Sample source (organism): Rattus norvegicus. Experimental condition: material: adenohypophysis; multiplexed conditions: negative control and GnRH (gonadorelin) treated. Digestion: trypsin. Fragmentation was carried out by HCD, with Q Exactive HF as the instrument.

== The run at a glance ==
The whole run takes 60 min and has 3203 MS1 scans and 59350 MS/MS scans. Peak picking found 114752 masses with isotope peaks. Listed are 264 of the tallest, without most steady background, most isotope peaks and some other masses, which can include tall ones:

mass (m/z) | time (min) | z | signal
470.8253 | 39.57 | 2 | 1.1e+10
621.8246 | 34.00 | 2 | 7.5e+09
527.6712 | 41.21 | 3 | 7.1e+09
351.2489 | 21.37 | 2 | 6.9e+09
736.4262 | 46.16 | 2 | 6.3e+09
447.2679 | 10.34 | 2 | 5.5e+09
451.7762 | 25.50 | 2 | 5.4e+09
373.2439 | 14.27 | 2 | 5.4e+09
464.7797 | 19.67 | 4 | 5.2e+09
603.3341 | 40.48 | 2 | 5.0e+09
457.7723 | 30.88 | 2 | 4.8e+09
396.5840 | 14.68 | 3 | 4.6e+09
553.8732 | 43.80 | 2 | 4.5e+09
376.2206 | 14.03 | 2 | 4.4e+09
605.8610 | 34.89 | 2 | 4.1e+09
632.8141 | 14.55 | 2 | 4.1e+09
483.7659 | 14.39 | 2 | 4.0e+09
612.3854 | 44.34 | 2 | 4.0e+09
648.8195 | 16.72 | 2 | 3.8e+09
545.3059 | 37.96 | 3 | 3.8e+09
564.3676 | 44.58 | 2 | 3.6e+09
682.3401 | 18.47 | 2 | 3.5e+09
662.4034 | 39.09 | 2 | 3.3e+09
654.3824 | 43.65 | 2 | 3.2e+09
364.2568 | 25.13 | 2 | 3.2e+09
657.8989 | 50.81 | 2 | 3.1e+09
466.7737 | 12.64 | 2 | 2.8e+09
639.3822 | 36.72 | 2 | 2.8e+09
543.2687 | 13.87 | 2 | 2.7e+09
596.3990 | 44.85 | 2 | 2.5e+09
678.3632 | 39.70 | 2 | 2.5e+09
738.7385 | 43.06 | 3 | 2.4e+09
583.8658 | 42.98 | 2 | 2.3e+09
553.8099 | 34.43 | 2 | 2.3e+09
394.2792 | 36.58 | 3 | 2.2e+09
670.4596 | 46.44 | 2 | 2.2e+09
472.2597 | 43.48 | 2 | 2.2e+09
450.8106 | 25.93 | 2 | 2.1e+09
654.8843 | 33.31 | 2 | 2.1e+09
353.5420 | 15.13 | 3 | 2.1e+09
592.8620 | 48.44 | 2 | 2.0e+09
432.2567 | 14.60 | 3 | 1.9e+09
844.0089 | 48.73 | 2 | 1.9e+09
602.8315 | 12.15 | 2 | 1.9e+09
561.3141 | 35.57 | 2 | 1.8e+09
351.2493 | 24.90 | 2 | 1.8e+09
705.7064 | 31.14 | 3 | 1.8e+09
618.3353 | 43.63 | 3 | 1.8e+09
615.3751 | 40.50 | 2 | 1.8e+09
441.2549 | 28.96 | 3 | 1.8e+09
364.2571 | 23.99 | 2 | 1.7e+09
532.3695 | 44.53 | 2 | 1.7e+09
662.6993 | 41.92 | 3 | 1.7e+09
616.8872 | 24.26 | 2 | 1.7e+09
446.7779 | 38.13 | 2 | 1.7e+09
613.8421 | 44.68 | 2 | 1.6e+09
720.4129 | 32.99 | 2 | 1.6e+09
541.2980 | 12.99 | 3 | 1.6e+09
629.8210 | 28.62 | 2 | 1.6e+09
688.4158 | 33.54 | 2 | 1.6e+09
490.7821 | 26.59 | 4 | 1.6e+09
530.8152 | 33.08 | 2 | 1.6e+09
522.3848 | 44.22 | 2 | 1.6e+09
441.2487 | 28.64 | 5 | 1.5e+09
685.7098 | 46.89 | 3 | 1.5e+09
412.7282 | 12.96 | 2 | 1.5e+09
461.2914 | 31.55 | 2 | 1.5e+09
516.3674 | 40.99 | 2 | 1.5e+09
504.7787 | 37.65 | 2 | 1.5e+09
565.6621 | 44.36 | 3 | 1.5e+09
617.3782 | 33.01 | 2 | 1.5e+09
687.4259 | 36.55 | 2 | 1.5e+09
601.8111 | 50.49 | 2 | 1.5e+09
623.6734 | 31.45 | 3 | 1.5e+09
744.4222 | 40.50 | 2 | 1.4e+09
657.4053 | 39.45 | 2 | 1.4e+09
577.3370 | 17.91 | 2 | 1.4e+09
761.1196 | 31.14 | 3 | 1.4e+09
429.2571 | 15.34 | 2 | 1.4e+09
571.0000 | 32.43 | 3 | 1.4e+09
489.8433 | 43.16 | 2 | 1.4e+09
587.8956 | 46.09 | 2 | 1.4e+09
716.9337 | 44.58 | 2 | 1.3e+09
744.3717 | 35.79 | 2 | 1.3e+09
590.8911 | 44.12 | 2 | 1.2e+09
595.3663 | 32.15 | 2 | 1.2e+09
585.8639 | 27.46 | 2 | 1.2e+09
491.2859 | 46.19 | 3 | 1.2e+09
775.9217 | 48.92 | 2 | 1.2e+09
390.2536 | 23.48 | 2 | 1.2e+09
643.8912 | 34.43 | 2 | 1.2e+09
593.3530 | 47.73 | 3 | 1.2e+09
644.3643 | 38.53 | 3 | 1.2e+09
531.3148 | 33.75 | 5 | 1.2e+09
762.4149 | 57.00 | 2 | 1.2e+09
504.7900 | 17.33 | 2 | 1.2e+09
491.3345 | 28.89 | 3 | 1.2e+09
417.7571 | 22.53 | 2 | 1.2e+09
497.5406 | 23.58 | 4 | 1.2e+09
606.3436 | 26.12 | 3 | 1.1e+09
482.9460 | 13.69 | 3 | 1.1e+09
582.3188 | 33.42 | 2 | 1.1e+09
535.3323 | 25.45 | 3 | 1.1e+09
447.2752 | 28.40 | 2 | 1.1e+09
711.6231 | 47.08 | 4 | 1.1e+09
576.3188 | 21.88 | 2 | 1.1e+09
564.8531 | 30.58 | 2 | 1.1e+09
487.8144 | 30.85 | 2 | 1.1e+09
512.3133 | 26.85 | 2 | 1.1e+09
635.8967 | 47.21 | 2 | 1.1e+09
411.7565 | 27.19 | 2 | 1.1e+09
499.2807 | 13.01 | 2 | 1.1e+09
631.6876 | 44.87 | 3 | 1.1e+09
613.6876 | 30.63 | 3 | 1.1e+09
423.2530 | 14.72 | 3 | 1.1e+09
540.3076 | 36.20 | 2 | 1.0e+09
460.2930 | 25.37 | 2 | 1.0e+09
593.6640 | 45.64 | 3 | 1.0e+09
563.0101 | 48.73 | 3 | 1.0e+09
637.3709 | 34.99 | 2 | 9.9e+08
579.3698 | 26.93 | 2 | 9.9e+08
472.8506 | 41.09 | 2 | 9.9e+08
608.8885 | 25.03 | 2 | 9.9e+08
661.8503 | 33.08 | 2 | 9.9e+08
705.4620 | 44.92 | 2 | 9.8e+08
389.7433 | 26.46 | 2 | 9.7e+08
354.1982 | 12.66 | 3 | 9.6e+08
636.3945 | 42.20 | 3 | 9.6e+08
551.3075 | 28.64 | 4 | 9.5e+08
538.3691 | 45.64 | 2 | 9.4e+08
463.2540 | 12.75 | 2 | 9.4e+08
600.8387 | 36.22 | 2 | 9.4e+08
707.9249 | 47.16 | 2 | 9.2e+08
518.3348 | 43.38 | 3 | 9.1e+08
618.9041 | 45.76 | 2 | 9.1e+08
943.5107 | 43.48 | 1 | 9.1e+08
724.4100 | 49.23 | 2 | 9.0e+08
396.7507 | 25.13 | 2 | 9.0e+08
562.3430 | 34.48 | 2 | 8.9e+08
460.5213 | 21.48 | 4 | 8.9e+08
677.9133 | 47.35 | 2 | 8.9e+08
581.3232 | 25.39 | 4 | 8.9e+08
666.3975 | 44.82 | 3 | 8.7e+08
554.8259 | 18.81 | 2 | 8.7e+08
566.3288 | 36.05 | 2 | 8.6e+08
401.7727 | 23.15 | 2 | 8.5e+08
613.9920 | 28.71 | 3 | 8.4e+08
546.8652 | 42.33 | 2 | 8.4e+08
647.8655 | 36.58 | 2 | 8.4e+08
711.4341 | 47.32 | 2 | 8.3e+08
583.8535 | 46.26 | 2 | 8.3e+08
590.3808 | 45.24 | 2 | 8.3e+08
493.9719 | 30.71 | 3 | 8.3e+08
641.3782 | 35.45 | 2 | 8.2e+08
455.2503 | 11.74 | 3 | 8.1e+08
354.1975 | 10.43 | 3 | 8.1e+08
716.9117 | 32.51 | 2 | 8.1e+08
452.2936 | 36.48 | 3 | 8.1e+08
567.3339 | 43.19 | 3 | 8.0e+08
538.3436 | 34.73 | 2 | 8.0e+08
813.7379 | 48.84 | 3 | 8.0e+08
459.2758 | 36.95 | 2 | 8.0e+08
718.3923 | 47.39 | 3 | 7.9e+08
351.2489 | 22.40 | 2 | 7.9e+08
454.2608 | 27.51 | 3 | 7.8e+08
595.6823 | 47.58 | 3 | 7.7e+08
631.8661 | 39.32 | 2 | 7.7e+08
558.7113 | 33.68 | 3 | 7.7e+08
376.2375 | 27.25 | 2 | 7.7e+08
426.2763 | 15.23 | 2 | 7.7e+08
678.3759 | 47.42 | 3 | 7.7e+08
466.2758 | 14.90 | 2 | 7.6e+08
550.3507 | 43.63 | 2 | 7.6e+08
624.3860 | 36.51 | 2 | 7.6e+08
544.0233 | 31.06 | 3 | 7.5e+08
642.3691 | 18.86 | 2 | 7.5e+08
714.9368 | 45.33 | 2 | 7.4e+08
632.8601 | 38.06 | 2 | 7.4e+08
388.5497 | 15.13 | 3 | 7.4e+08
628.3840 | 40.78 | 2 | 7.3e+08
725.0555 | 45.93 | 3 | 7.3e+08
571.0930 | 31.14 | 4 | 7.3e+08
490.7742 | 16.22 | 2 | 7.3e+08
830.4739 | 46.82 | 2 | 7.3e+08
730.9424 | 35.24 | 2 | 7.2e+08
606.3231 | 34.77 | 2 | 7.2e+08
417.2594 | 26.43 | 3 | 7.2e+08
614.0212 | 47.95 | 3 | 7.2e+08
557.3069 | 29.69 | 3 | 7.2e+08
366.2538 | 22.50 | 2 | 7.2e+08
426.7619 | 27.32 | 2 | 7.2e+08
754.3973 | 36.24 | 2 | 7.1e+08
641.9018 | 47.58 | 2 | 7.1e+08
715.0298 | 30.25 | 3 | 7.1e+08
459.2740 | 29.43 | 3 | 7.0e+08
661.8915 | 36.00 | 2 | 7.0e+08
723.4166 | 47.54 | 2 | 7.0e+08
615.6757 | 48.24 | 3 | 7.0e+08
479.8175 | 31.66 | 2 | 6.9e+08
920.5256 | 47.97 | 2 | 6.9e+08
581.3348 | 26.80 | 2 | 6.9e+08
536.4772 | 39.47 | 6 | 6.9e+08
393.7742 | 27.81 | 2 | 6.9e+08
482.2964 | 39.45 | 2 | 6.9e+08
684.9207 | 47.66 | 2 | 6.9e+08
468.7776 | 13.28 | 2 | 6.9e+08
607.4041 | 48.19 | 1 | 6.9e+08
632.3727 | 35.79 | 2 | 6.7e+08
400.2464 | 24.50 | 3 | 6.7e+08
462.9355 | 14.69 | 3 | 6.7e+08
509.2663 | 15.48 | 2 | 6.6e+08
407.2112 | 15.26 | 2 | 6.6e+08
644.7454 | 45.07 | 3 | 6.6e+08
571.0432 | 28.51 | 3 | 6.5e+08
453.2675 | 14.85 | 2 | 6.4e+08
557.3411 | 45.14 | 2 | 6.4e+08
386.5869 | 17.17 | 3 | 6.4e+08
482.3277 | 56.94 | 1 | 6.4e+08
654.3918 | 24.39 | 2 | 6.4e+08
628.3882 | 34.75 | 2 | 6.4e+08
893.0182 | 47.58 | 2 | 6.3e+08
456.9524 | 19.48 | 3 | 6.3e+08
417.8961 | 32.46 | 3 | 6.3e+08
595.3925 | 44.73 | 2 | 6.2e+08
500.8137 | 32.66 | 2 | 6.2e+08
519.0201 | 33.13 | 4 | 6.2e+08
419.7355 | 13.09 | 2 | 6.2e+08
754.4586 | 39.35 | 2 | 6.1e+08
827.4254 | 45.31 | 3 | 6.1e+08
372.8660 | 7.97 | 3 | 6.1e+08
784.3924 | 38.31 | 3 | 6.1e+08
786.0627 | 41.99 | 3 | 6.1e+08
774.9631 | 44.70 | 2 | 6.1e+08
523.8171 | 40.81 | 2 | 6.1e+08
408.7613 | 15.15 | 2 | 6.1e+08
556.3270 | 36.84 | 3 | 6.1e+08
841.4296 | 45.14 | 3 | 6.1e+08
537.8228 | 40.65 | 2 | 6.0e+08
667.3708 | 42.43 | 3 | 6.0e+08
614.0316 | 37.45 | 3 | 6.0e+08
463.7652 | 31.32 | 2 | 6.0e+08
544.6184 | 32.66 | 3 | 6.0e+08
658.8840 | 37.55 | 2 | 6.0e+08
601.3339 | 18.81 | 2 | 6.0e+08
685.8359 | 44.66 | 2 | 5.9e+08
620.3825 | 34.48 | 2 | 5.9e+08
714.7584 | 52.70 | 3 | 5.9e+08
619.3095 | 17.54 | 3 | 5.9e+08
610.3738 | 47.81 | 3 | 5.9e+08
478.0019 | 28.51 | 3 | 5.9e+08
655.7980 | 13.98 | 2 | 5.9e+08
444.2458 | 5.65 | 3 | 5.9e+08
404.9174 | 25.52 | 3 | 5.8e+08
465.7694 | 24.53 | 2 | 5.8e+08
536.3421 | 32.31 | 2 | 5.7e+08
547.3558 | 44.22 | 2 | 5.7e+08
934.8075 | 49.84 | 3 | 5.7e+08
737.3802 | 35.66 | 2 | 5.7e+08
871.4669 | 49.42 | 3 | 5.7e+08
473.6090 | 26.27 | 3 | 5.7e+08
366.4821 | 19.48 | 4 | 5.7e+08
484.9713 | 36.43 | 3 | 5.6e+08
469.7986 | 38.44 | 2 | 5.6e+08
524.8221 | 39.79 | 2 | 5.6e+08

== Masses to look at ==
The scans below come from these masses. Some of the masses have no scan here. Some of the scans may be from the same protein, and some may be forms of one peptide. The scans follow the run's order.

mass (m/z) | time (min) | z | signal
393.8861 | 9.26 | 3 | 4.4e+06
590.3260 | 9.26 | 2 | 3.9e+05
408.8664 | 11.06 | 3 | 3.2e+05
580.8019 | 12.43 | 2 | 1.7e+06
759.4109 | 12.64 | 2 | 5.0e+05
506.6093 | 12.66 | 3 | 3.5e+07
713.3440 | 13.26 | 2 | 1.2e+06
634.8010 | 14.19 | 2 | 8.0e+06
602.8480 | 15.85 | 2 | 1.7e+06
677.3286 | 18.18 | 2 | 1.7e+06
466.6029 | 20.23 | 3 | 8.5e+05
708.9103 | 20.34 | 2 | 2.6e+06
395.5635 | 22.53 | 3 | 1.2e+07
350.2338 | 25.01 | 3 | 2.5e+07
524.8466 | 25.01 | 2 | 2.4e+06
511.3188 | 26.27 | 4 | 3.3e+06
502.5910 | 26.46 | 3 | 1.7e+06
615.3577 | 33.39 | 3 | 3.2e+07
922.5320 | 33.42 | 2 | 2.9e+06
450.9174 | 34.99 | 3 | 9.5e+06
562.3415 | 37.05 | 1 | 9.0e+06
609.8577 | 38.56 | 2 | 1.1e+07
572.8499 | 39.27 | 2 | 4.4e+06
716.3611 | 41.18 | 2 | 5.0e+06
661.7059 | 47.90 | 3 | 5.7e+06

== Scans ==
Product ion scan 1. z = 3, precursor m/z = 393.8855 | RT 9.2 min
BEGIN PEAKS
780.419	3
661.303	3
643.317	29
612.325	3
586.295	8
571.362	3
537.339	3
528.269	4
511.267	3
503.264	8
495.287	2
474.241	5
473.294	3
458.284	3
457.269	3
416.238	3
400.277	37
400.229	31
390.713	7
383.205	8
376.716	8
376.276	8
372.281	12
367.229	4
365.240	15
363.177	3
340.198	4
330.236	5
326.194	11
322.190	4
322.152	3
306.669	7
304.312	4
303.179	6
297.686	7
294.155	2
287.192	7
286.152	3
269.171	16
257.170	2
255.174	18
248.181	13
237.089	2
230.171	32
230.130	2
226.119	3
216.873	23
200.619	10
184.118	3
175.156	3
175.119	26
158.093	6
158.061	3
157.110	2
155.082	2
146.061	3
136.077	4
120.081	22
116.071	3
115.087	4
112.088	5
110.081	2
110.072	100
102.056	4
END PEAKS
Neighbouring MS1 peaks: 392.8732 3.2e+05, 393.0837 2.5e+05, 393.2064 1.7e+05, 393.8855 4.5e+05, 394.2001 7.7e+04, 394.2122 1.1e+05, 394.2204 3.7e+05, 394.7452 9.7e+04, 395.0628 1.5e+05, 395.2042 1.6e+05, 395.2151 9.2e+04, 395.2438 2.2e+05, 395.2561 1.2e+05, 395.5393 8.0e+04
Annotated peaks: 175.119 = y(1) | 303.179 = y(3) | 400.229 = y(4) | 200.619 = y(4)²⁺ | 586.295 = y(6) | 643.317 = y(7) | 287.192 = b(1) | 400.277 = b(2) | 537.339 = b(3) | 269.171 = b(3)²⁺ | 297.686 = b(4)²⁺ | 326.194 = b(5)²⁺ | 780.419 = b(6) | 390.713 = b(6)²⁺ | 503.264 = b(9)²⁺ | 157.110 = y(1)-H2O | 158.093 = y(1)-NH3 | 286.152 = y(3)-NH3 | 383.205 = y(4)-NH3 | 511.267 = y(5)-H2O | 372.281 = a(2) | 155.082 = PG internal | 226.119 = PGA internal | 102.056 = imm(E) | 110.072 = imm(H) | 112.088 = imm(R-NH3) | 230.171 = whole tag
Putative peptide: [TMT6plex]-GLHGGEPGAR (99%)
From: 5-oxoprolinase (Oplah, P97608)

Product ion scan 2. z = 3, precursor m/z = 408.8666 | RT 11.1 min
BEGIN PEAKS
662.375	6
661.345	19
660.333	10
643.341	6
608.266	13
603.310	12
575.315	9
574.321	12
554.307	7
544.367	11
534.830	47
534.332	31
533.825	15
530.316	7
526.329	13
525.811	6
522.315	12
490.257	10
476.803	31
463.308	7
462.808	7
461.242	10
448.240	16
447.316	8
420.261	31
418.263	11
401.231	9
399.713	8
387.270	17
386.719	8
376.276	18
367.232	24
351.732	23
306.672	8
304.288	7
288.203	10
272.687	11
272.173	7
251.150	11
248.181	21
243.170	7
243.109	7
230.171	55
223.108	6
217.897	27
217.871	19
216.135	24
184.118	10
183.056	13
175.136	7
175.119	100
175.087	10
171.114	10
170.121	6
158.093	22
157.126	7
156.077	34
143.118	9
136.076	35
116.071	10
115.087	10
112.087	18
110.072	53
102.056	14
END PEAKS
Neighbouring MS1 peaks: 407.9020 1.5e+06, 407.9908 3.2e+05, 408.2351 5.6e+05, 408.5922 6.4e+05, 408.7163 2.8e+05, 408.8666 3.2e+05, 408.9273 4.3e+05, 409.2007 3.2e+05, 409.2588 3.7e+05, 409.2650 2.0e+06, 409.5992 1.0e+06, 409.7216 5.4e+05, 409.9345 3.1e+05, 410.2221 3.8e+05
Annotated peaks: 175.119 = y(1) | 288.203 = y(2) | 448.240 = y(3) | 608.266 = y(4) | 367.232 = b(1) | 184.118 = b(1)²⁺ | 158.093 = y(1)-NH3 | 110.072 = imm(H) | 112.087 = imm(R-NH3) | 136.076 = imm(Y) | 230.171 = whole tag
Putative peptide: [TMT6plex]-HSYC[Carbamidomethyl]C[Carbamidomethyl]IR (95%)
From: Adhesion G protein-coupled receptor L1 (Adgrl1, O88917)

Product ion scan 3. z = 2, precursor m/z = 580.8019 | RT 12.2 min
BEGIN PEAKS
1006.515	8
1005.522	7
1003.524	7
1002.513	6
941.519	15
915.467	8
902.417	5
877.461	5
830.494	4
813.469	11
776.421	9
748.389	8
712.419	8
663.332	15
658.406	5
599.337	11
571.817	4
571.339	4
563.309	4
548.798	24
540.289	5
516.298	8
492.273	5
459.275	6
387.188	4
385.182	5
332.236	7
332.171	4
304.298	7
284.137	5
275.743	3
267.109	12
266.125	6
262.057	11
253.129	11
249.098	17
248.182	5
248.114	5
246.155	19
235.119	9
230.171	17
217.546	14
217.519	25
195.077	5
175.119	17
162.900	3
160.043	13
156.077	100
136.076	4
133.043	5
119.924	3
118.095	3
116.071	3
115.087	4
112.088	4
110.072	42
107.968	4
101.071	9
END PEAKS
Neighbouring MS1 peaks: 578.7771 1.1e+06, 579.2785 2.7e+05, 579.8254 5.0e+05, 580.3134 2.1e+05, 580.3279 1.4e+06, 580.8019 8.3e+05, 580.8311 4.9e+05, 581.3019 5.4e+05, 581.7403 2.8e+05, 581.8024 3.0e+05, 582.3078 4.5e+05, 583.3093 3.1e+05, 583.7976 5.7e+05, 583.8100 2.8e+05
Annotated peaks: 156.077 = y(1) | 284.137 = y(2) | 385.182 = y(3) | 387.188 = y(7)²⁺ | 459.275 = b(3) | 516.298 = b(4) | 663.332 = b(5) | 776.421 = b(6) | 877.461 = b(7) | 1005.522 = b(8) | 266.125 = y(2)-H2O | 267.109 = y(2)-NH3 | 599.337 = b(5)-CH4SO | 712.419 = b(6)-CH4SO | 813.469 = b(7)-CH4SO | 941.519 = b(8)-CH4SO | 548.798 = parent-CH4SO²⁺ | 101.071 = imm(Q) | 110.072 = imm(H) | 230.171 = whole tag
Putative peptide: [TMT6plex]-TGAGM[Oxidation]ITQH (99%)
From: SAFB-like transcription modulator (Sltm, A0A0G2K904)

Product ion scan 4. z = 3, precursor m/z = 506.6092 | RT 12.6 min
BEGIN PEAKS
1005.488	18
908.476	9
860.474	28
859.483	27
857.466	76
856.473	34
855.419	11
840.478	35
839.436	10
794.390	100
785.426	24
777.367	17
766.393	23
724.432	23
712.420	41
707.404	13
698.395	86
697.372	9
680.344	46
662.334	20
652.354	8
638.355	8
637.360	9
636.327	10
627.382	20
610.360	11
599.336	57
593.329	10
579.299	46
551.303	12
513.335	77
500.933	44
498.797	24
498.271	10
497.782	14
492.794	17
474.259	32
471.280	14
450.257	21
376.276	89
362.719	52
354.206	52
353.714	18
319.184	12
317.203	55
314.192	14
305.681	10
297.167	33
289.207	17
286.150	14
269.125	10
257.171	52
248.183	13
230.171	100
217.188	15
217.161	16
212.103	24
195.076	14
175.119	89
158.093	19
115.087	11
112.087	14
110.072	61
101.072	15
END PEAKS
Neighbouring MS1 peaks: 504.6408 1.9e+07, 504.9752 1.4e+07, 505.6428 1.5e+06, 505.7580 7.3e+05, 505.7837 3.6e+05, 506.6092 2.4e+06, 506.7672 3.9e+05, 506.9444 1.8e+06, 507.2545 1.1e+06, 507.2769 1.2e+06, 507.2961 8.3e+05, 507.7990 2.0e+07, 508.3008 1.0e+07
Annotated peaks: 376.276 = y(1) | 513.335 = y(2) | 257.171 = y(2)²⁺ | 627.382 = y(3) | 314.192 = y(3)²⁺ | 724.432 = y(4) | 362.719 = y(4)²⁺ | 450.257 = b(2) | 579.299 = b(3) | 680.344 = b(4) | 794.390 = b(5) | 1005.488 = b(7) | 305.681 = y(3)-NH3²⁺ | 707.404 = y(4)-NH3 | 354.206 = y(4)-NH3²⁺ | 662.334 = b(4)-H2O | 777.367 = b(5)-NH3 | 551.303 = a(3) | 652.354 = a(4) | 766.393 = a(5) | 500.933 = parent-NH3³⁺ | 212.103 = NP internal | 110.072 = imm(H) | 230.171 = whole tag
Putative peptide: [TMT6plex]-GYETNPNHK[TMT6plex] (99%)
From: SAFB-like transcription modulator (Sltm, A0A0G2K904)

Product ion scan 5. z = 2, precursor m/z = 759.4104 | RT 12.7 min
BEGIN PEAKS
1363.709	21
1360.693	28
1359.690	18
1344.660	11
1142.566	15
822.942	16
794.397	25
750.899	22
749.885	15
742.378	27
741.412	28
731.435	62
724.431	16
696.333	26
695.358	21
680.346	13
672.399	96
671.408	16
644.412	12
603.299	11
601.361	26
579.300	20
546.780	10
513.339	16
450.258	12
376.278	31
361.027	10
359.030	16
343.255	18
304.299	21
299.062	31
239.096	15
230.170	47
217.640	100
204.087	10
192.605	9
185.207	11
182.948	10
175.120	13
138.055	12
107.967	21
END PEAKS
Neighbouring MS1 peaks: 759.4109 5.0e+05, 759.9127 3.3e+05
The same neutral mass as scan 4, at another charge and at about the same time. Recurring here: scan 4's b(2), b(3), b(4), b(5), y(1), y(2) and y(4).
Annotated peaks: 376.278 = y(1) | 513.339 = y(2) | 724.431 = y(4) | 450.258 = b(2) | 579.300 = b(3) | 680.346 = b(4) | 794.397 = b(5) | 1142.566 = b(8) | 750.899 = parent-NH3²⁺ | 230.170 = whole tag
Putative peptide: [TMT6plex]-GYETNPNHK[TMT6plex] (99%)
From: SAFB-like transcription modulator (Sltm, A0A0G2K904)

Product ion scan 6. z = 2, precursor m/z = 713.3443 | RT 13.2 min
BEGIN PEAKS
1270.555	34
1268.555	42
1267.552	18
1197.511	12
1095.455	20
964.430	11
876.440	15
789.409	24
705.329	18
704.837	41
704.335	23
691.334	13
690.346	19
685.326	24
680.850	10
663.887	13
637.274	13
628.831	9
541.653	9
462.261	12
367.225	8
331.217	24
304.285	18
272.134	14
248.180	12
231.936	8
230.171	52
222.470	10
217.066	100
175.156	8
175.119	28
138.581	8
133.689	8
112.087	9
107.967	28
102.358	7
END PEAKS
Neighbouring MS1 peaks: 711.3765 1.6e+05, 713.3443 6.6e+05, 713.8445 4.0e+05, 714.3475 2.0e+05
Annotated peaks: 175.119 = y(1) | 637.274 = y(5) | 964.430 = y(8) | 1095.455 = y(9) | 331.217 = b(1) | 462.261 = b(2) | 690.346 = b(4) | 789.409 = b(5) | 876.440 = b(6) | 272.134 = y(2)-NH3 | 704.335 = parent-H2O²⁺ | 704.837 = parent-NH3²⁺ | 112.087 = imm(R-NH3) | 230.171 = whole tag
Putative peptide: [TMT6plex]-TMNNVSTC[Carbamidomethyl]NR (99%)
From: TRAF-type zinc finger domain-containing protein 1 (Trafd1, Q99MM4)

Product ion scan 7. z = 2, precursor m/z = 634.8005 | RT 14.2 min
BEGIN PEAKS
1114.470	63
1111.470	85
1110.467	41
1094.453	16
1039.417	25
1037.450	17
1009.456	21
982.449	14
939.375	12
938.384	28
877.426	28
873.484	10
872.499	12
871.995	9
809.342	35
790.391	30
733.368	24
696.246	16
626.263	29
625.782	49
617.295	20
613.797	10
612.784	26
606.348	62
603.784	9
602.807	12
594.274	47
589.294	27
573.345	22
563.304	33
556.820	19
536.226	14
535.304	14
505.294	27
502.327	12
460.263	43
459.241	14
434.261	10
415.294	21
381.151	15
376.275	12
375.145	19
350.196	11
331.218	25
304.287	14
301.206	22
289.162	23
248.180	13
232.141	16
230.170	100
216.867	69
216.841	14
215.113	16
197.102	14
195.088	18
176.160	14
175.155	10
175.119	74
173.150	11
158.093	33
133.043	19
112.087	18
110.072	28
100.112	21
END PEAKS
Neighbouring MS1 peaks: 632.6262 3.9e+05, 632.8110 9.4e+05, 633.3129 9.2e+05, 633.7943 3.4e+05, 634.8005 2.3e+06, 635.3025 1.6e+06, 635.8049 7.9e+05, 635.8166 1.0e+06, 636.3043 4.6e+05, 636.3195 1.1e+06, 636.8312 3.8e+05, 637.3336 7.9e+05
Annotated peaks: 175.119 = y(1) | 232.141 = y(2) | 536.226 = y(5) | 696.246 = y(6) | 809.342 = y(7) | 938.384 = y(8) | 331.218 = b(1) | 460.263 = b(2) | 573.345 = b(3) | 733.368 = b(4) | 790.391 = b(5) | 877.426 = b(6) | 1037.450 = b(7) | 158.093 = y(1)-NH3 | 215.113 = y(2)-NH3 | 375.145 = y(3)-NH3 | 112.087 = imm(R-NH3) | 133.043 = imm(C(cam)) | 230.170 = whole tag
Putative peptide: [TMT6plex]-TELC[Carbamidomethyl]GSC[Carbamidomethyl]GR (99%)
From: TRAF-type zinc finger domain-containing protein 1 (Trafd1, Q99MM4)

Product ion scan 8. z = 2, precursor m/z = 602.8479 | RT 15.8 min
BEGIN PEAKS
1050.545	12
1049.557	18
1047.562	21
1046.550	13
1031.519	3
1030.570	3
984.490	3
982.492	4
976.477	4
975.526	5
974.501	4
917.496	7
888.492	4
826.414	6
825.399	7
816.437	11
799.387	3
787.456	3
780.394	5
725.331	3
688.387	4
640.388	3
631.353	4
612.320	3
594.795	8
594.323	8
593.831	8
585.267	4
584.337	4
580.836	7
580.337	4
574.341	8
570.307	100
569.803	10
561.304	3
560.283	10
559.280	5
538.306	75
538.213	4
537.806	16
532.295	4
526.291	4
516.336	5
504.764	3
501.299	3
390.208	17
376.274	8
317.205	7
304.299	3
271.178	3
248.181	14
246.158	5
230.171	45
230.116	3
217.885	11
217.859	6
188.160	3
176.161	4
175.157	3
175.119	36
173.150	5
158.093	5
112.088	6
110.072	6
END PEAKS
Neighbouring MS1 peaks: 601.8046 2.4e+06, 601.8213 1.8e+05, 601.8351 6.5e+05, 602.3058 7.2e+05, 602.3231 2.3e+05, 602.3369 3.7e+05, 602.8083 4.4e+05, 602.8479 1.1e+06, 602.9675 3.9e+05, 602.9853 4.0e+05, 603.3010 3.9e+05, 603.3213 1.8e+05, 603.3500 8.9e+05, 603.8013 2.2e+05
Annotated peaks: 175.119 = y(1) | 631.353 = y(5) | 787.456 = y(7) | 888.492 = y(8) | 317.205 = b(1) | 574.341 = b(4) | 688.387 = b(5) | 816.437 = b(6) | 917.496 = b(7) | 1030.570 = b(8) | 158.093 = y(1)-NH3 | 271.178 = y(2)-NH3 | 593.831 = parent-H2O²⁺ | 594.323 = parent-NH3²⁺ | 112.088 = imm(R-NH3) | 230.171 = whole tag
Putative peptide: [TMT6plex]-STGVNQTLR (99%)
From: Zinc finger protein 280C (Zfp280c, A0A8I6B2J6)

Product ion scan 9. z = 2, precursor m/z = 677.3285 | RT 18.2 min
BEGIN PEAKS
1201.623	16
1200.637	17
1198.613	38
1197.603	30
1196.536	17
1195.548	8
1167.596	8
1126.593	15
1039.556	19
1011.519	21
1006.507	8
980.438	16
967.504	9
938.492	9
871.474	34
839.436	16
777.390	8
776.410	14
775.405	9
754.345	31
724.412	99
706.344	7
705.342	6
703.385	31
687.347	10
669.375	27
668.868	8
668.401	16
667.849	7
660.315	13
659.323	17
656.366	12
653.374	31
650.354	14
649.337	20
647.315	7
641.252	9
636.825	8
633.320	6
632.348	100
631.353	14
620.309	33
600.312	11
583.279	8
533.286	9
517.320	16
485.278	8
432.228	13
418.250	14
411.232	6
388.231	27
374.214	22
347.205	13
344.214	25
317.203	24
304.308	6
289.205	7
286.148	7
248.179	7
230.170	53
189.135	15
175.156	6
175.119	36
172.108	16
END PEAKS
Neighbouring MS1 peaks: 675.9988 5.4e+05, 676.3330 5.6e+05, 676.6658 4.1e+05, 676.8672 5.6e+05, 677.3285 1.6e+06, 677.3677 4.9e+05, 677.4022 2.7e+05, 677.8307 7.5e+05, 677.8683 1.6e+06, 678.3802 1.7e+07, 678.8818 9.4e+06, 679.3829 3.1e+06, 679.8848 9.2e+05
Annotated peaks: 175.119 = y(1) | 374.214 = y(3) | 647.315 = y(6) | 317.203 = b(1) | 620.309 = b(4) | 980.438 = b(8) | 286.148 = y(2)-NH3 | 289.205 = a(1) | 418.250 = a(2) | 230.170 = whole tag
Putative peptide: [TMT6plex]-SESSSGESAQR (80%)
From: Rho GTPase-activating protein 42 (Arhgap42, A0A8I5ZLH0), if the peptide is right

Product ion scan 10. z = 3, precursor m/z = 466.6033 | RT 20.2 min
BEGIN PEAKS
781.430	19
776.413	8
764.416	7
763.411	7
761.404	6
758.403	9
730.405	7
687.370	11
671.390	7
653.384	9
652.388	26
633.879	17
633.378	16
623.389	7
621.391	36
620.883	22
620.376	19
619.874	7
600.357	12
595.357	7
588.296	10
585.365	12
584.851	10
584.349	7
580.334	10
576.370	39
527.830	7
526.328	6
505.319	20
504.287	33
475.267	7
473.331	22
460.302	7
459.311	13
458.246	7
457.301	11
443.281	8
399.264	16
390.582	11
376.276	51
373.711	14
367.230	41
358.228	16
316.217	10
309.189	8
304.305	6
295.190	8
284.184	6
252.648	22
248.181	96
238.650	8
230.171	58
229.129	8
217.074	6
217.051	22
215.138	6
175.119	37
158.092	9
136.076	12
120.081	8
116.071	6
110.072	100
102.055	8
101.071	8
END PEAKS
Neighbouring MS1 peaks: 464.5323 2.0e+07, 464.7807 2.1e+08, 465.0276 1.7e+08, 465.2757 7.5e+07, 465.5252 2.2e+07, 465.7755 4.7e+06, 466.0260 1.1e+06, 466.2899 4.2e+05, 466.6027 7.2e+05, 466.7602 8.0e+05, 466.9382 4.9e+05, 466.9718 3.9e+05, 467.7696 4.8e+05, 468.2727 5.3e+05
Annotated peaks: 376.276 = y(1) | 505.319 = y(2) | 652.388 = y(3) | 781.430 = y(4) | 367.230 = b(1) | 504.287 = b(2) | 252.648 = b(2)²⁺ | 309.189 = b(3)²⁺ | 373.711 = b(4)²⁺ | 102.055 = imm(E) | 110.072 = imm(H) | 120.081 = imm(F) | 230.171 = whole tag
Putative peptide: [TMT6plex]-HHLEFEK[TMT6plex] (99%)
From: Zinc finger protein 280C (Zfp280c, A0A8I6B2J6)

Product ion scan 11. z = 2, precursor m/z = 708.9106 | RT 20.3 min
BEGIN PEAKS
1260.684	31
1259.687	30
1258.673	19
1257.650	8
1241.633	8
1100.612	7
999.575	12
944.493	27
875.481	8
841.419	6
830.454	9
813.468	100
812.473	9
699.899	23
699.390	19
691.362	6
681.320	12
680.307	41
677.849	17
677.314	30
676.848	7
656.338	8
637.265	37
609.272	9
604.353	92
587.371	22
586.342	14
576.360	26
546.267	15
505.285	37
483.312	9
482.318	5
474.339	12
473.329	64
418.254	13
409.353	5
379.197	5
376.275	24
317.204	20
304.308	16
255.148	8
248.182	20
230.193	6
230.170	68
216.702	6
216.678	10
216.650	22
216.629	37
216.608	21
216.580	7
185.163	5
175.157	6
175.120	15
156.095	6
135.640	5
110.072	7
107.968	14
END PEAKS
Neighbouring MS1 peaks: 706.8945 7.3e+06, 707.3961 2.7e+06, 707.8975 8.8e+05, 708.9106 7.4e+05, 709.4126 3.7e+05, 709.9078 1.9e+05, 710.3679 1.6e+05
Annotated peaks: 376.275 = y(1) | 473.329 = y(2) | 587.371 = y(3) | 813.468 = y(5) | 999.575 = y(7) | 1100.612 = y(8) | 317.204 = b(1) | 418.254 = b(2) | 505.285 = b(3) | 604.353 = b(4) | 830.454 = b(6) | 944.493 = b(7) | 699.390 = y(4)-NH3 | 586.342 = b(4)-H2O | 576.360 = a(4) | 699.899 = parent-H2O²⁺ | 230.170 = whole tag
Putative peptide: [TMT6plex]-STSVPENPK[TMT6plex] (99%)
From: Glucocorticoid receptor (Nr3c1, P06536)

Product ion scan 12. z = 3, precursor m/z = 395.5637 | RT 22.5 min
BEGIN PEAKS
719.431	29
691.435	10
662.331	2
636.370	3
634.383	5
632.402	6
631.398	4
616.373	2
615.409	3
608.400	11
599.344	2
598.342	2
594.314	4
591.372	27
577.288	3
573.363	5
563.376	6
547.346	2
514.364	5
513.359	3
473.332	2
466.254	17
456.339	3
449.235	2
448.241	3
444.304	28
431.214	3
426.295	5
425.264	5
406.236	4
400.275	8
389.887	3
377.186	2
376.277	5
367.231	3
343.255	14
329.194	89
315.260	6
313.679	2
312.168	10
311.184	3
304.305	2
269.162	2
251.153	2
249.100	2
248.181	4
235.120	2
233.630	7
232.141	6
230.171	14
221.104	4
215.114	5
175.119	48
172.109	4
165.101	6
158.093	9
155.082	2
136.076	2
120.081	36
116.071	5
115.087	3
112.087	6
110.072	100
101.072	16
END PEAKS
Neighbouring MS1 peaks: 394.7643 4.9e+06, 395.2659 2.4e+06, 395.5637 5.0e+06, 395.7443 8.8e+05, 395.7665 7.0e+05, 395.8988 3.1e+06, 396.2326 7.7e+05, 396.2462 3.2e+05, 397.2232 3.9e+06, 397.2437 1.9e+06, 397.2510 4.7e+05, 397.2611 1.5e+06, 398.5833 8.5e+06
Annotated peaks: 175.119 = y(1) | 232.141 = y(2) | 329.194 = y(3) | 165.101 = y(3)²⁺ | 466.254 = y(4) | 233.630 = y(4)²⁺ | 594.314 = y(5) | 343.255 = b(1) | 444.304 = b(2) | 591.372 = b(3) | 719.431 = b(4) | 158.093 = y(1)-NH3 | 215.114 = y(2)-NH3 | 311.184 = y(3)-H2O | 312.168 = y(3)-NH3 | 448.241 = y(4)-H2O | 577.288 = y(5)-NH3 | 426.295 = b(2)-H2O | 573.363 = b(3)-H2O | 315.260 = a(1) | 563.376 = a(3) | 691.435 = a(4) | 389.887 = parent-NH3³⁺ | 155.082 = PG internal | 235.120 = HP internal | 377.186 = TFQ internal | 101.072 = imm(Q) | 110.072 = imm(H) | 112.087 = imm(R-NH3) | 120.081 = imm(F) | 230.171 = whole tag
Putative peptide: [TMT6plex]-ITFQHPGR (99%)
From: Mediator of RNA polymerase II transcription subunit 1 (Med1, D3ZRN2)

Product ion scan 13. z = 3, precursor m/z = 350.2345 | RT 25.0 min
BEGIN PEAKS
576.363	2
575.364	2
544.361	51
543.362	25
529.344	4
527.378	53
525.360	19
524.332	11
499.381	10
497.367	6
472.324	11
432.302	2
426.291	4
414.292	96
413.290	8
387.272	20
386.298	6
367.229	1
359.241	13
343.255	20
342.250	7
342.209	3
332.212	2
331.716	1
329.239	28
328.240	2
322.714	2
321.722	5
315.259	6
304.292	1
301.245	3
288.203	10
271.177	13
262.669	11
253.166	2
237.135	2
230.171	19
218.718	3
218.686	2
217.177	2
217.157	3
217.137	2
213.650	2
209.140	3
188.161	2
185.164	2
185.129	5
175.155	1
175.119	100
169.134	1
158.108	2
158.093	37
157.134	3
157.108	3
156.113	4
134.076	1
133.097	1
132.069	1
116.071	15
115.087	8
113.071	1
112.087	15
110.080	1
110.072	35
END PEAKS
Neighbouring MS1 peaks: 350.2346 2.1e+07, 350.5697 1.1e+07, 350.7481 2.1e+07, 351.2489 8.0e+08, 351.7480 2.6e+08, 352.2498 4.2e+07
Annotated peaks: 175.119 = y(1) | 288.203 = y(2) | 387.272 = y(3) | 524.332 = y(4) | 262.669 = y(4)²⁺ | 329.239 = b(1) | 426.291 = b(2) | 525.360 = b(3) | 331.716 = b(4)²⁺ | 157.108 = y(1)-H2O | 158.093 = y(1)-NH3 | 271.177 = y(2)-NH3 | 301.245 = a(1) | 497.367 = a(3) | 209.140 = VH-CO internal | 237.135 = VH internal | 110.072 = imm(H) | 112.087 = imm(R-NH3) | 230.171 = whole tag
Putative peptide: [TMT6plex]-VPVHVIR (99%)
From: Polypeptide N-acetylgalactosaminyltransferase 1 (Galnt1, Q10473)

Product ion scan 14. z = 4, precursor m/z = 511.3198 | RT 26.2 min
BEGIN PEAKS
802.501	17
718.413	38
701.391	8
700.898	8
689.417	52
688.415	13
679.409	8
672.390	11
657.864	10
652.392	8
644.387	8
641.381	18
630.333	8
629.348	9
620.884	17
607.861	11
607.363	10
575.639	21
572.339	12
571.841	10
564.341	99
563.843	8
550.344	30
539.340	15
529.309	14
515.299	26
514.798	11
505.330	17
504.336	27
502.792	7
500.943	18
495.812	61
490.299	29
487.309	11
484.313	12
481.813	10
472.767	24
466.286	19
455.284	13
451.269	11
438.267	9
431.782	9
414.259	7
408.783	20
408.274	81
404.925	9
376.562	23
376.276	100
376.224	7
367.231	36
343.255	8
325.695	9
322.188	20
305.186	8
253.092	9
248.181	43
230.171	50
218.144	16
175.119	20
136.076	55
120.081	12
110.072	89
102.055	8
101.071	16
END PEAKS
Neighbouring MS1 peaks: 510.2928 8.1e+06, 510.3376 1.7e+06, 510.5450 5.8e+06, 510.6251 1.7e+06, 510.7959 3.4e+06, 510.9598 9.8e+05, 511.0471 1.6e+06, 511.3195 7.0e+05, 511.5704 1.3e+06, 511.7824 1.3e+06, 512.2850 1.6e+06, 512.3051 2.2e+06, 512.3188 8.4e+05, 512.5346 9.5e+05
Annotated peaks: 376.276 = y(1) | 504.336 = y(2) | 689.417 = y(4) | 802.501 = y(5) | 431.782 = b(3)²⁺ | 495.812 = b(4)²⁺ | 564.341 = b(5)²⁺ | 376.562 = b(5)³⁺ | 620.884 = b(6)²⁺ | 414.259 = b(6)³⁺ | 487.309 = y(2)-NH3 | 672.390 = y(4)-NH3 | 101.071 = imm(Q) | 110.072 = imm(H) | 120.081 = imm(F) | 230.171 = whole tag
Putative peptide: [TMT6plex]-K[TMT6plex]FQQHILGQQK[TMT6plex] (99%)
From: Isoform 2 of Serine/threonine-protein kinase TAO2 (Taok2, Q9JLS3-2) (or a close relative)

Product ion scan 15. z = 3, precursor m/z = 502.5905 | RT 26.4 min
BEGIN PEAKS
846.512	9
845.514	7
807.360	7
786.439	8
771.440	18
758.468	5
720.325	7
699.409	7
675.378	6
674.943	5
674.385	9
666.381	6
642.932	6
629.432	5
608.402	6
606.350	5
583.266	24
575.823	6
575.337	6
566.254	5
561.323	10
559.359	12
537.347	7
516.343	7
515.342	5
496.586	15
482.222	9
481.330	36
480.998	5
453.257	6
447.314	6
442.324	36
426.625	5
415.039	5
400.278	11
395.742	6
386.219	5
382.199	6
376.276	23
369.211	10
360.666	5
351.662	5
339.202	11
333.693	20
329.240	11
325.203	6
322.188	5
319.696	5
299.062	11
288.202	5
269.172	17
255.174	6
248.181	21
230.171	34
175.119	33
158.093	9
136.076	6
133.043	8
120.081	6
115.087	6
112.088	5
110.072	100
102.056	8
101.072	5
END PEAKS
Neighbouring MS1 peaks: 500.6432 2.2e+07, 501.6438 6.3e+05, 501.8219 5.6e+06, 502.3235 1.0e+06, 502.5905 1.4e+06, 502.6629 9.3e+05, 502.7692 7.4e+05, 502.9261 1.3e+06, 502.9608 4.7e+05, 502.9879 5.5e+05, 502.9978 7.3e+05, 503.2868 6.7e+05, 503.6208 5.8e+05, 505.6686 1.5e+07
Annotated peaks: 175.119 = y(1) | 482.222 = y(3) | 583.266 = y(4) | 720.325 = y(5) | 360.666 = y(5)²⁺ | 807.360 = y(6) | 329.240 = b(1) | 442.324 = b(2) | 699.409 = b(4) | 786.439 = b(5) | 158.093 = y(1)-NH3 | 351.662 = y(5)-H2O²⁺ | 496.586 = parent-H2O³⁺ | 110.072 = imm(H) | 112.088 = imm(R-NH3) | 120.081 = imm(F) | 133.043 = imm(C(cam)) | 230.171 = whole tag
Putative peptide: [TMT6plex]-VLPC[Carbamidomethyl]SHTFC[Carbamidomethyl]R (99%)
From: Tripartite motif-containing protein 59 (Trim59, B5DF13)

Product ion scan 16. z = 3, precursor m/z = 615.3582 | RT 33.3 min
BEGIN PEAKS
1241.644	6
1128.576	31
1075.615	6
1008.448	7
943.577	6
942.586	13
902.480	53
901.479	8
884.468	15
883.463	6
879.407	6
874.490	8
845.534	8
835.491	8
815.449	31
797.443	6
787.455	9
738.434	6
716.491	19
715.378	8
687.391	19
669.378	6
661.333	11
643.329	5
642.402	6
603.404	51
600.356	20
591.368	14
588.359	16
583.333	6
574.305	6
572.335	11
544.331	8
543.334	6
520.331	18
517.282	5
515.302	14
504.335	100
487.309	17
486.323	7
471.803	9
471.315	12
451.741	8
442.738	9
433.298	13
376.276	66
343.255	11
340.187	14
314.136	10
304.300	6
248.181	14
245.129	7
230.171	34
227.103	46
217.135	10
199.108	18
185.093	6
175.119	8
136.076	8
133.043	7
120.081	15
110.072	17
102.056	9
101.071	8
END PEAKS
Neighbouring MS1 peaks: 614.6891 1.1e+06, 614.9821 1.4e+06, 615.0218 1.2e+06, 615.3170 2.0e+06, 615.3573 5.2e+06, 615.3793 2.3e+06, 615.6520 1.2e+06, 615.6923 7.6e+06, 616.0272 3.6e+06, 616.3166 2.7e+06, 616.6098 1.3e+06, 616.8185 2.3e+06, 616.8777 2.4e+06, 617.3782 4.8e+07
Annotated peaks: 376.276 = y(1) | 504.335 = y(2) | 603.404 = y(3) | 716.491 = y(4) | 845.534 = y(5) | 942.586 = y(6) | 471.803 = y(6)²⁺ | 343.255 = b(1) | 471.315 = b(2) | 600.356 = b(3) | 687.391 = b(4) | 815.449 = b(5) | 902.480 = b(6) | 1128.576 = b(8) | 486.323 = y(2)-H2O | 487.309 = y(2)-NH3 | 583.333 = b(3)-NH3 | 669.378 = b(4)-H2O | 797.443 = b(5)-H2O | 884.468 = b(6)-H2O | 787.455 = a(5) | 874.490 = a(6) | 185.093 = SP internal | 199.108 = PE-CO internal | 227.103 = PE internal | 314.136 = SPE internal | 340.187 = PEL internal | 101.071 = imm(Q) | 102.056 = imm(E) | 230.171 = whole tag
Putative peptide: [TMT6plex]-LQESQSPELVQK[TMT6plex] (99%)
From: Protein OS-9 (Os9, Q5RKH6)

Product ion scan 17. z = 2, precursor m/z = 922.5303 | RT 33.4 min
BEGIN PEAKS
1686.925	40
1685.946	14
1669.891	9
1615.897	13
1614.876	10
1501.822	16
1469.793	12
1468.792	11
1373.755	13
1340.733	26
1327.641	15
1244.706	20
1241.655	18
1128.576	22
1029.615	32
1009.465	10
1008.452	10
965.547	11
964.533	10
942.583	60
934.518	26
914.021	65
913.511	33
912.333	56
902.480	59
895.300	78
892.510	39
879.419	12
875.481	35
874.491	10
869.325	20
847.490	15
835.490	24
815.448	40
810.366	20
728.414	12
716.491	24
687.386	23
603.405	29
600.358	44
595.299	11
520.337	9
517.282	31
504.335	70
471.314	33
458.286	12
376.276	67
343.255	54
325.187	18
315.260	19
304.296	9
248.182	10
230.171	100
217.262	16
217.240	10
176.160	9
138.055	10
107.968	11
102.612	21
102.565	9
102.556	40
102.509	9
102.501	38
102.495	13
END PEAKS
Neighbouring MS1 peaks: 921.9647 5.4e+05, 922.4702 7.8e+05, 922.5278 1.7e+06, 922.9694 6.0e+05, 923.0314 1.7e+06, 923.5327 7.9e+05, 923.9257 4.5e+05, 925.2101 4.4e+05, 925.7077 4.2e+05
The same neutral mass as scan 16, at another charge and at about the same time. Shared peaks include that scan's b(5), b(6), b(8), y(1), y(2), y(3), y(4) and y(6).
Annotated peaks: 376.276 = y(1) | 504.335 = y(2) | 603.405 = y(3) | 716.491 = y(4) | 942.583 = y(6) | 1029.615 = y(7) | 1244.706 = y(9) | 1373.755 = y(10) | 1501.822 = y(11) | 343.255 = b(1) | 471.314 = b(2) | 600.358 = b(3) | 687.386 = b(4) | 815.448 = b(5) | 902.480 = b(6) | 1128.576 = b(8) | 1241.655 = b(9) | 1340.733 = b(10) | 1468.792 = b(11) | 315.260 = a(1) | 874.491 = a(6) | 914.021 = parent-NH3²⁺ | 230.171 = whole tag | 1469.793 = b(11) isotope
Putative peptide: [TMT6plex]-LQESQSPELVQK[TMT6plex] (99%)
From: Protein OS-9 (Os9, Q5RKH6)

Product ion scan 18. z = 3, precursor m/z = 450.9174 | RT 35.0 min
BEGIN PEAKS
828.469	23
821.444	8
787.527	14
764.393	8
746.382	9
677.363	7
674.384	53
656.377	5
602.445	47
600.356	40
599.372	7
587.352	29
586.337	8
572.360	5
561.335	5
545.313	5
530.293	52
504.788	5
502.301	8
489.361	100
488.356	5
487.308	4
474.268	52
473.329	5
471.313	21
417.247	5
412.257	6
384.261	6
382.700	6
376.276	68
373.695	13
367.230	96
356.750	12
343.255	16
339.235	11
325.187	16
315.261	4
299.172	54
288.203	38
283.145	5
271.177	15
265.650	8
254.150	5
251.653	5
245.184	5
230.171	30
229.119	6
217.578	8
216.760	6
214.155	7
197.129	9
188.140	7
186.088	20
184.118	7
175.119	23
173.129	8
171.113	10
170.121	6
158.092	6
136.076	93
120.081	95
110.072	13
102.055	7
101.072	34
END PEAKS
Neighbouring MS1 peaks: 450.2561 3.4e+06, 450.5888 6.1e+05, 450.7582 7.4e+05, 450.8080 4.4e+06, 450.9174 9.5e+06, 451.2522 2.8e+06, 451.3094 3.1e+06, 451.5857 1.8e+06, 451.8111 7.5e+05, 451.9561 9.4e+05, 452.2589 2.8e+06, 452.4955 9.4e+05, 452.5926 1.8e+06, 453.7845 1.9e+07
Annotated peaks: 175.119 = y(1) | 288.203 = y(2) | 417.247 = y(3) | 474.268 = y(4) | 587.352 = y(5) | 674.384 = y(6) | 367.230 = b(1) | 184.118 = b(1)²⁺ | 530.293 = b(2) | 265.650 = b(2)²⁺ | 677.363 = b(3) | 764.393 = b(4) | 382.700 = b(4)²⁺ | 158.092 = y(1)-NH3 | 271.177 = y(2)-NH3 | 656.377 = y(6)-H2O | 746.382 = b(4)-H2O | 373.695 = b(4)-H2O²⁺ | 339.235 = a(1) | 502.301 = a(2) | 171.113 = LG internal | 102.055 = imm(E) | 110.072 = imm(H) | 120.081 = imm(F) | 136.076 = imm(Y) | 230.171 = whole tag
Putative peptide: [TMT6plex]-HYFSLGEIR (99%)
From: Polypeptide N-acetylgalactosaminyltransferase 1 (Galnt1, Q10473)

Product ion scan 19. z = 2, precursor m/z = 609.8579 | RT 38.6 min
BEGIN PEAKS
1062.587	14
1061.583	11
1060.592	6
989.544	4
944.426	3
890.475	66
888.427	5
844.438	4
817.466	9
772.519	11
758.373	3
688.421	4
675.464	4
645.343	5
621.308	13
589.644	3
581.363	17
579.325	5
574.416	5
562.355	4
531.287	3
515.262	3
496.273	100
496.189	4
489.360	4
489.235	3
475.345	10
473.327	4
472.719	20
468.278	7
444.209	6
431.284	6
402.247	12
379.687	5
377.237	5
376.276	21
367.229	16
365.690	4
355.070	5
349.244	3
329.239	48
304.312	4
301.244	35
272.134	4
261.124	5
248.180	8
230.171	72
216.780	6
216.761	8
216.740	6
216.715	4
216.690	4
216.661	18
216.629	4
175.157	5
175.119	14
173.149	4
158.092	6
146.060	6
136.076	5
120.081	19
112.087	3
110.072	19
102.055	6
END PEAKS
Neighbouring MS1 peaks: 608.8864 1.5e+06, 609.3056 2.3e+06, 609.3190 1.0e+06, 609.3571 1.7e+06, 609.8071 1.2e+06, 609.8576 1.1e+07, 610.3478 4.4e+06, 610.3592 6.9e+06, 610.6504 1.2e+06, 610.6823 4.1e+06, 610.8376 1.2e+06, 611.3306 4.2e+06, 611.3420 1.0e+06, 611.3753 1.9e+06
Annotated peaks: 175.119 = y(1) | 402.247 = y(4) | 531.287 = y(5) | 890.475 = y(8) | 329.239 = b(1) | 688.421 = b(4) | 817.466 = b(5) | 158.092 = y(1)-NH3 | 272.134 = y(3)-NH3 | 301.244 = a(1) | 489.235 = PYVE internal | 102.055 = imm(E) | 112.087 = imm(R-NH3) | 136.076 = imm(Y) | 230.171 = whole tag
Putative peptide: [TMT6plex]-VPYVELGGR (95%)
From: Synaptotagmin-5 (Syt5, P47861)
Apparently also in the isolation window: [TMT6plex]-FEDHEGLPTVVK[TMT6plex] (3+), giving 376.276 = y(1) | 475.345 = y(2) | 574.416 = y(3) | 621.308 = b(3) | 675.464 = y(4) | 758.373 = b(4) | 772.519 = y(5) | 944.426 = b(6)

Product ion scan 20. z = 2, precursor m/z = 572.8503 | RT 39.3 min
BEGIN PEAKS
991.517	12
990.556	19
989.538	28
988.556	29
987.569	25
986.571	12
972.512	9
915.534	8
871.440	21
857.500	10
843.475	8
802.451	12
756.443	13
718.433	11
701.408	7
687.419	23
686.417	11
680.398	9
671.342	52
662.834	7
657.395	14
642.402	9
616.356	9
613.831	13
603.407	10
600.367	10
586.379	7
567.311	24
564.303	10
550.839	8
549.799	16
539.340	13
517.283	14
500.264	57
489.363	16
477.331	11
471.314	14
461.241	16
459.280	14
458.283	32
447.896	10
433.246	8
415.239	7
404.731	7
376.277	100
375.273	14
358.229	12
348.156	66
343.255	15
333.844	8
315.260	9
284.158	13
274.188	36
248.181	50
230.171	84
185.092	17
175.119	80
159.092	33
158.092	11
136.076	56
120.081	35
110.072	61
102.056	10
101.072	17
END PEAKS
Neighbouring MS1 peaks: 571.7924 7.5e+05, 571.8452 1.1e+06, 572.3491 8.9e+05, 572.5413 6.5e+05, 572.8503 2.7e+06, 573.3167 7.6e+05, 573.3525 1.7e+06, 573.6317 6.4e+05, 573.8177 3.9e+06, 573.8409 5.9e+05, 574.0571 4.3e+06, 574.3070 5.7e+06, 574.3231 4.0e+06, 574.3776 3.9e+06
Annotated peaks: 175.119 = y(1) | 687.419 = y(6) | 802.451 = y(7) | 343.255 = b(1) | 458.283 = b(2) | 642.402 = b(4) | 756.443 = b(5) | 857.500 = b(6) | 158.092 = y(1)-NH3 | 315.260 = a(1) | 230.171 = whole tag
Putative peptide: [TMT6plex]-IDIANTLR (99%)
From: General transcription factor II-I repeat domain-containing protein 1 (Gtf2ird1, A0A0G2K5X2)

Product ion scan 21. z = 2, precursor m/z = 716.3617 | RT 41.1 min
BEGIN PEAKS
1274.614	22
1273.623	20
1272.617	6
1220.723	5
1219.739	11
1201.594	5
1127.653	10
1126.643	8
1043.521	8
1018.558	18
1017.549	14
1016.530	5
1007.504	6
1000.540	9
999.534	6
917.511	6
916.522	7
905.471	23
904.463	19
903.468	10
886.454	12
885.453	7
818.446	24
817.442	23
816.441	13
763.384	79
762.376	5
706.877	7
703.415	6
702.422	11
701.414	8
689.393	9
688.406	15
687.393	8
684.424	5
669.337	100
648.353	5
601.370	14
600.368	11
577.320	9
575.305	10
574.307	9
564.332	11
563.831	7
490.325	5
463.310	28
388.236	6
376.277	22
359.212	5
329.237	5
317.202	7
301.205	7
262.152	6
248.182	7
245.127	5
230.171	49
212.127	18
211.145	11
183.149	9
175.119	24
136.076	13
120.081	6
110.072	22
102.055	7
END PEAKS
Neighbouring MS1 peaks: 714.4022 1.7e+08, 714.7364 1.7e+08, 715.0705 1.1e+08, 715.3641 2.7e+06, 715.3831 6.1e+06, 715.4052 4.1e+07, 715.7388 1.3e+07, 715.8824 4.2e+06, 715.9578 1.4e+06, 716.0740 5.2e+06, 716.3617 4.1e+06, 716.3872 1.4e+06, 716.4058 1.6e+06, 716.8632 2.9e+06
Annotated peaks: 175.119 = y(1) | 262.152 = y(2) | 669.337 = y(5) | 301.205 = b(1) | 577.320 = b(3) | 648.353 = b(4) | 763.384 = b(5) | 1007.504 = b(7) | 245.127 = y(2)-NH3 | 102.055 = imm(E) | 120.081 = imm(F) | 136.076 = imm(Y) | 230.171 = whole tag
Putative peptide: [TMT6plex]-AFEADPFYSR (99%)
From: TRAF-type zinc finger domain-containing protein 1 (Trafd1, Q99MM4)

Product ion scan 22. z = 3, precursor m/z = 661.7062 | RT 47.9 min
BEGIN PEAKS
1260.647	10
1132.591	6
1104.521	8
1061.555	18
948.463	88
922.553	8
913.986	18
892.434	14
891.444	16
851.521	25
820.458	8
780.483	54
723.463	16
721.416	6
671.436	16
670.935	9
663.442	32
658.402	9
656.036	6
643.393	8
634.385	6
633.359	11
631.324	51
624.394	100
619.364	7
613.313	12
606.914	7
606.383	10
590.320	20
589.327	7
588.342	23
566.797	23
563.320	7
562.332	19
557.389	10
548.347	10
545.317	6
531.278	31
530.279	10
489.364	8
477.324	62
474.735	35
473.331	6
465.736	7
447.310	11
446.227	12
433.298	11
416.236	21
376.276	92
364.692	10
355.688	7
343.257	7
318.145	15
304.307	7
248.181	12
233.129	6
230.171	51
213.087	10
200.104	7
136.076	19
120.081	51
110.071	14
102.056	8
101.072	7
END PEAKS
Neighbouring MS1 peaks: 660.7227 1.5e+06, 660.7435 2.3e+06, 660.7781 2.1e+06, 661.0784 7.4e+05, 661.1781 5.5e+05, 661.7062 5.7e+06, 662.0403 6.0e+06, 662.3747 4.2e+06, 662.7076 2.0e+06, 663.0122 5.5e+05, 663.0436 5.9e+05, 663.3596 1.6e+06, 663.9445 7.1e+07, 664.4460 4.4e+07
Annotated peaks: 376.276 = y(1) | 477.324 = y(2) | 624.394 = y(3) | 723.463 = y(4) | 780.483 = y(5) | 851.521 = y(6) | 922.553 = y(7) | 416.236 = b(2) | 530.279 = b(3) | 631.324 = b(4) | 891.444 = b(6) | 948.463 = b(7) | 1061.555 = b(8) | 1132.591 = b(9) | 1260.647 = b(11) | 606.383 = y(3)-H2O | 619.364 = y(10)-H2O²⁺ | 613.313 = b(4)-H2O | 656.036 = parent-NH3³⁺ | 200.104 = AAG internal | 318.145 = PYG internal | 120.081 = imm(F) | 136.076 = imm(Y) | 230.171 = whole tag
Putative peptide: [TMT6plex]-AN[Deamidated]NTPYGLAAGVFTK[TMT6plex] (95%)
From: Aldehyde dehydrogenase, cytosolic 1 (Aldh1a7, P13601)

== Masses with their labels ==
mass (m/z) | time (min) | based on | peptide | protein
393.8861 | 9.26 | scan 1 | [TMT6plex]-GLHGGEPGAR | Oplah
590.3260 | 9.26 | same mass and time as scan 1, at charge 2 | [TMT6plex]-GLHGGEPGAR | Oplah
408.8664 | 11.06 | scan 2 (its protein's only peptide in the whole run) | [TMT6plex]-HSYC[Carbamidomethyl]C[Carbamidomethyl]IR | Adgrl1 (rests on one peptide)
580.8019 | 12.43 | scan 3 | [TMT6plex]-TGAGM[Oxidation]ITQH | Sltm
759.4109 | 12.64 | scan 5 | [TMT6plex]-GYETNPNHK[TMT6plex] | Sltm
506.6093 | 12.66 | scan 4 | [TMT6plex]-GYETNPNHK[TMT6plex] | Sltm
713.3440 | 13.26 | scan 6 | [TMT6plex]-TMNNVSTC[Carbamidomethyl]NR | Trafd1
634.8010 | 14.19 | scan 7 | [TMT6plex]-TELC[Carbamidomethyl]GSC[Carbamidomethyl]GR | Trafd1
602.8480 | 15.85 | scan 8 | [TMT6plex]-STGVNQTLR | Zfp280c
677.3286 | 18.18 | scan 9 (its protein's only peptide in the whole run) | [TMT6plex]-SESSSGESAQR (uncertain) | Arhgap42, if the peptide is right (rests on one peptide)
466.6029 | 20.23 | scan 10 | [TMT6plex]-HHLEFEK[TMT6plex] | Zfp280c
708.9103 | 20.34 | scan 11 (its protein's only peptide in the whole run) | [TMT6plex]-STSVPENPK[TMT6plex] | Nr3c1 (rests on one peptide)
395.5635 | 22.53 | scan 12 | [TMT6plex]-ITFQHPGR | Med1
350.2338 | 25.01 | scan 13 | [TMT6plex]-VPVHVIR | Galnt1
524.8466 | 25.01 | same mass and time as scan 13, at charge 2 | [TMT6plex]-VPVHVIR | Galnt1
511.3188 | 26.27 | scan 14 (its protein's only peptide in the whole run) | [TMT6plex]-K[TMT6plex]FQQHILGQQK[TMT6plex] | Taok2 (or a close relative) (rests on one peptide)
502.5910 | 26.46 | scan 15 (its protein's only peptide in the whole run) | [TMT6plex]-VLPC[Carbamidomethyl]SHTFC[Carbamidomethyl]R | Trim59 (rests on one peptide)
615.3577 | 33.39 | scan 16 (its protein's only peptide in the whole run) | [TMT6plex]-LQESQSPELVQK[TMT6plex] | Os9 (rests on one peptide)
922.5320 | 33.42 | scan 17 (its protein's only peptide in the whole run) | [TMT6plex]-LQESQSPELVQK[TMT6plex] | Os9 (rests on one peptide)
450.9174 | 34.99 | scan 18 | [TMT6plex]-HYFSLGEIR | Galnt1
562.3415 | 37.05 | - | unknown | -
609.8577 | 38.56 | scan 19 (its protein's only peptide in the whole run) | [TMT6plex]-VPYVELGGR | Syt5 (rests on one peptide)
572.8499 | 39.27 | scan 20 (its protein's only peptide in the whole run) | [TMT6plex]-IDIANTLR | Gtf2ird1 (rests on one peptide)
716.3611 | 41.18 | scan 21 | [TMT6plex]-AFEADPFYSR | Trafd1
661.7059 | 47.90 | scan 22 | [TMT6plex]-AN[Deamidated]NTPYGLAAGVFTK[TMT6plex] | Aldh1a7

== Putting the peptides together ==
- Scans 3, 4 and 5: 2 peptides of SAFB-like transcription modulator (Sltm, A0A0G2K904). These scans cover residues 298-306 and 989-997 of its 1034 residues.
- Scans 6, 7 and 21: 3 peptides of TRAF-type zinc finger domain-containing protein 1 (Trafd1, Q99MM4). These scans cover residues 113-121, 188-197 and 454-463 of its 576 residues.
- Scans 8 and 10: 2 peptides of Zinc finger protein 280C (Zfp280c, A0A8I6B2J6). These scans cover residues 185-193 and 359-365 of its 762 residues.
- Scans 13 and 18: 2 peptides of Polypeptide N-acetylgalactosaminyltransferase 1 (Galnt1, Q10473). These scans cover residues 176-182 and 427-435 of its 559 residues.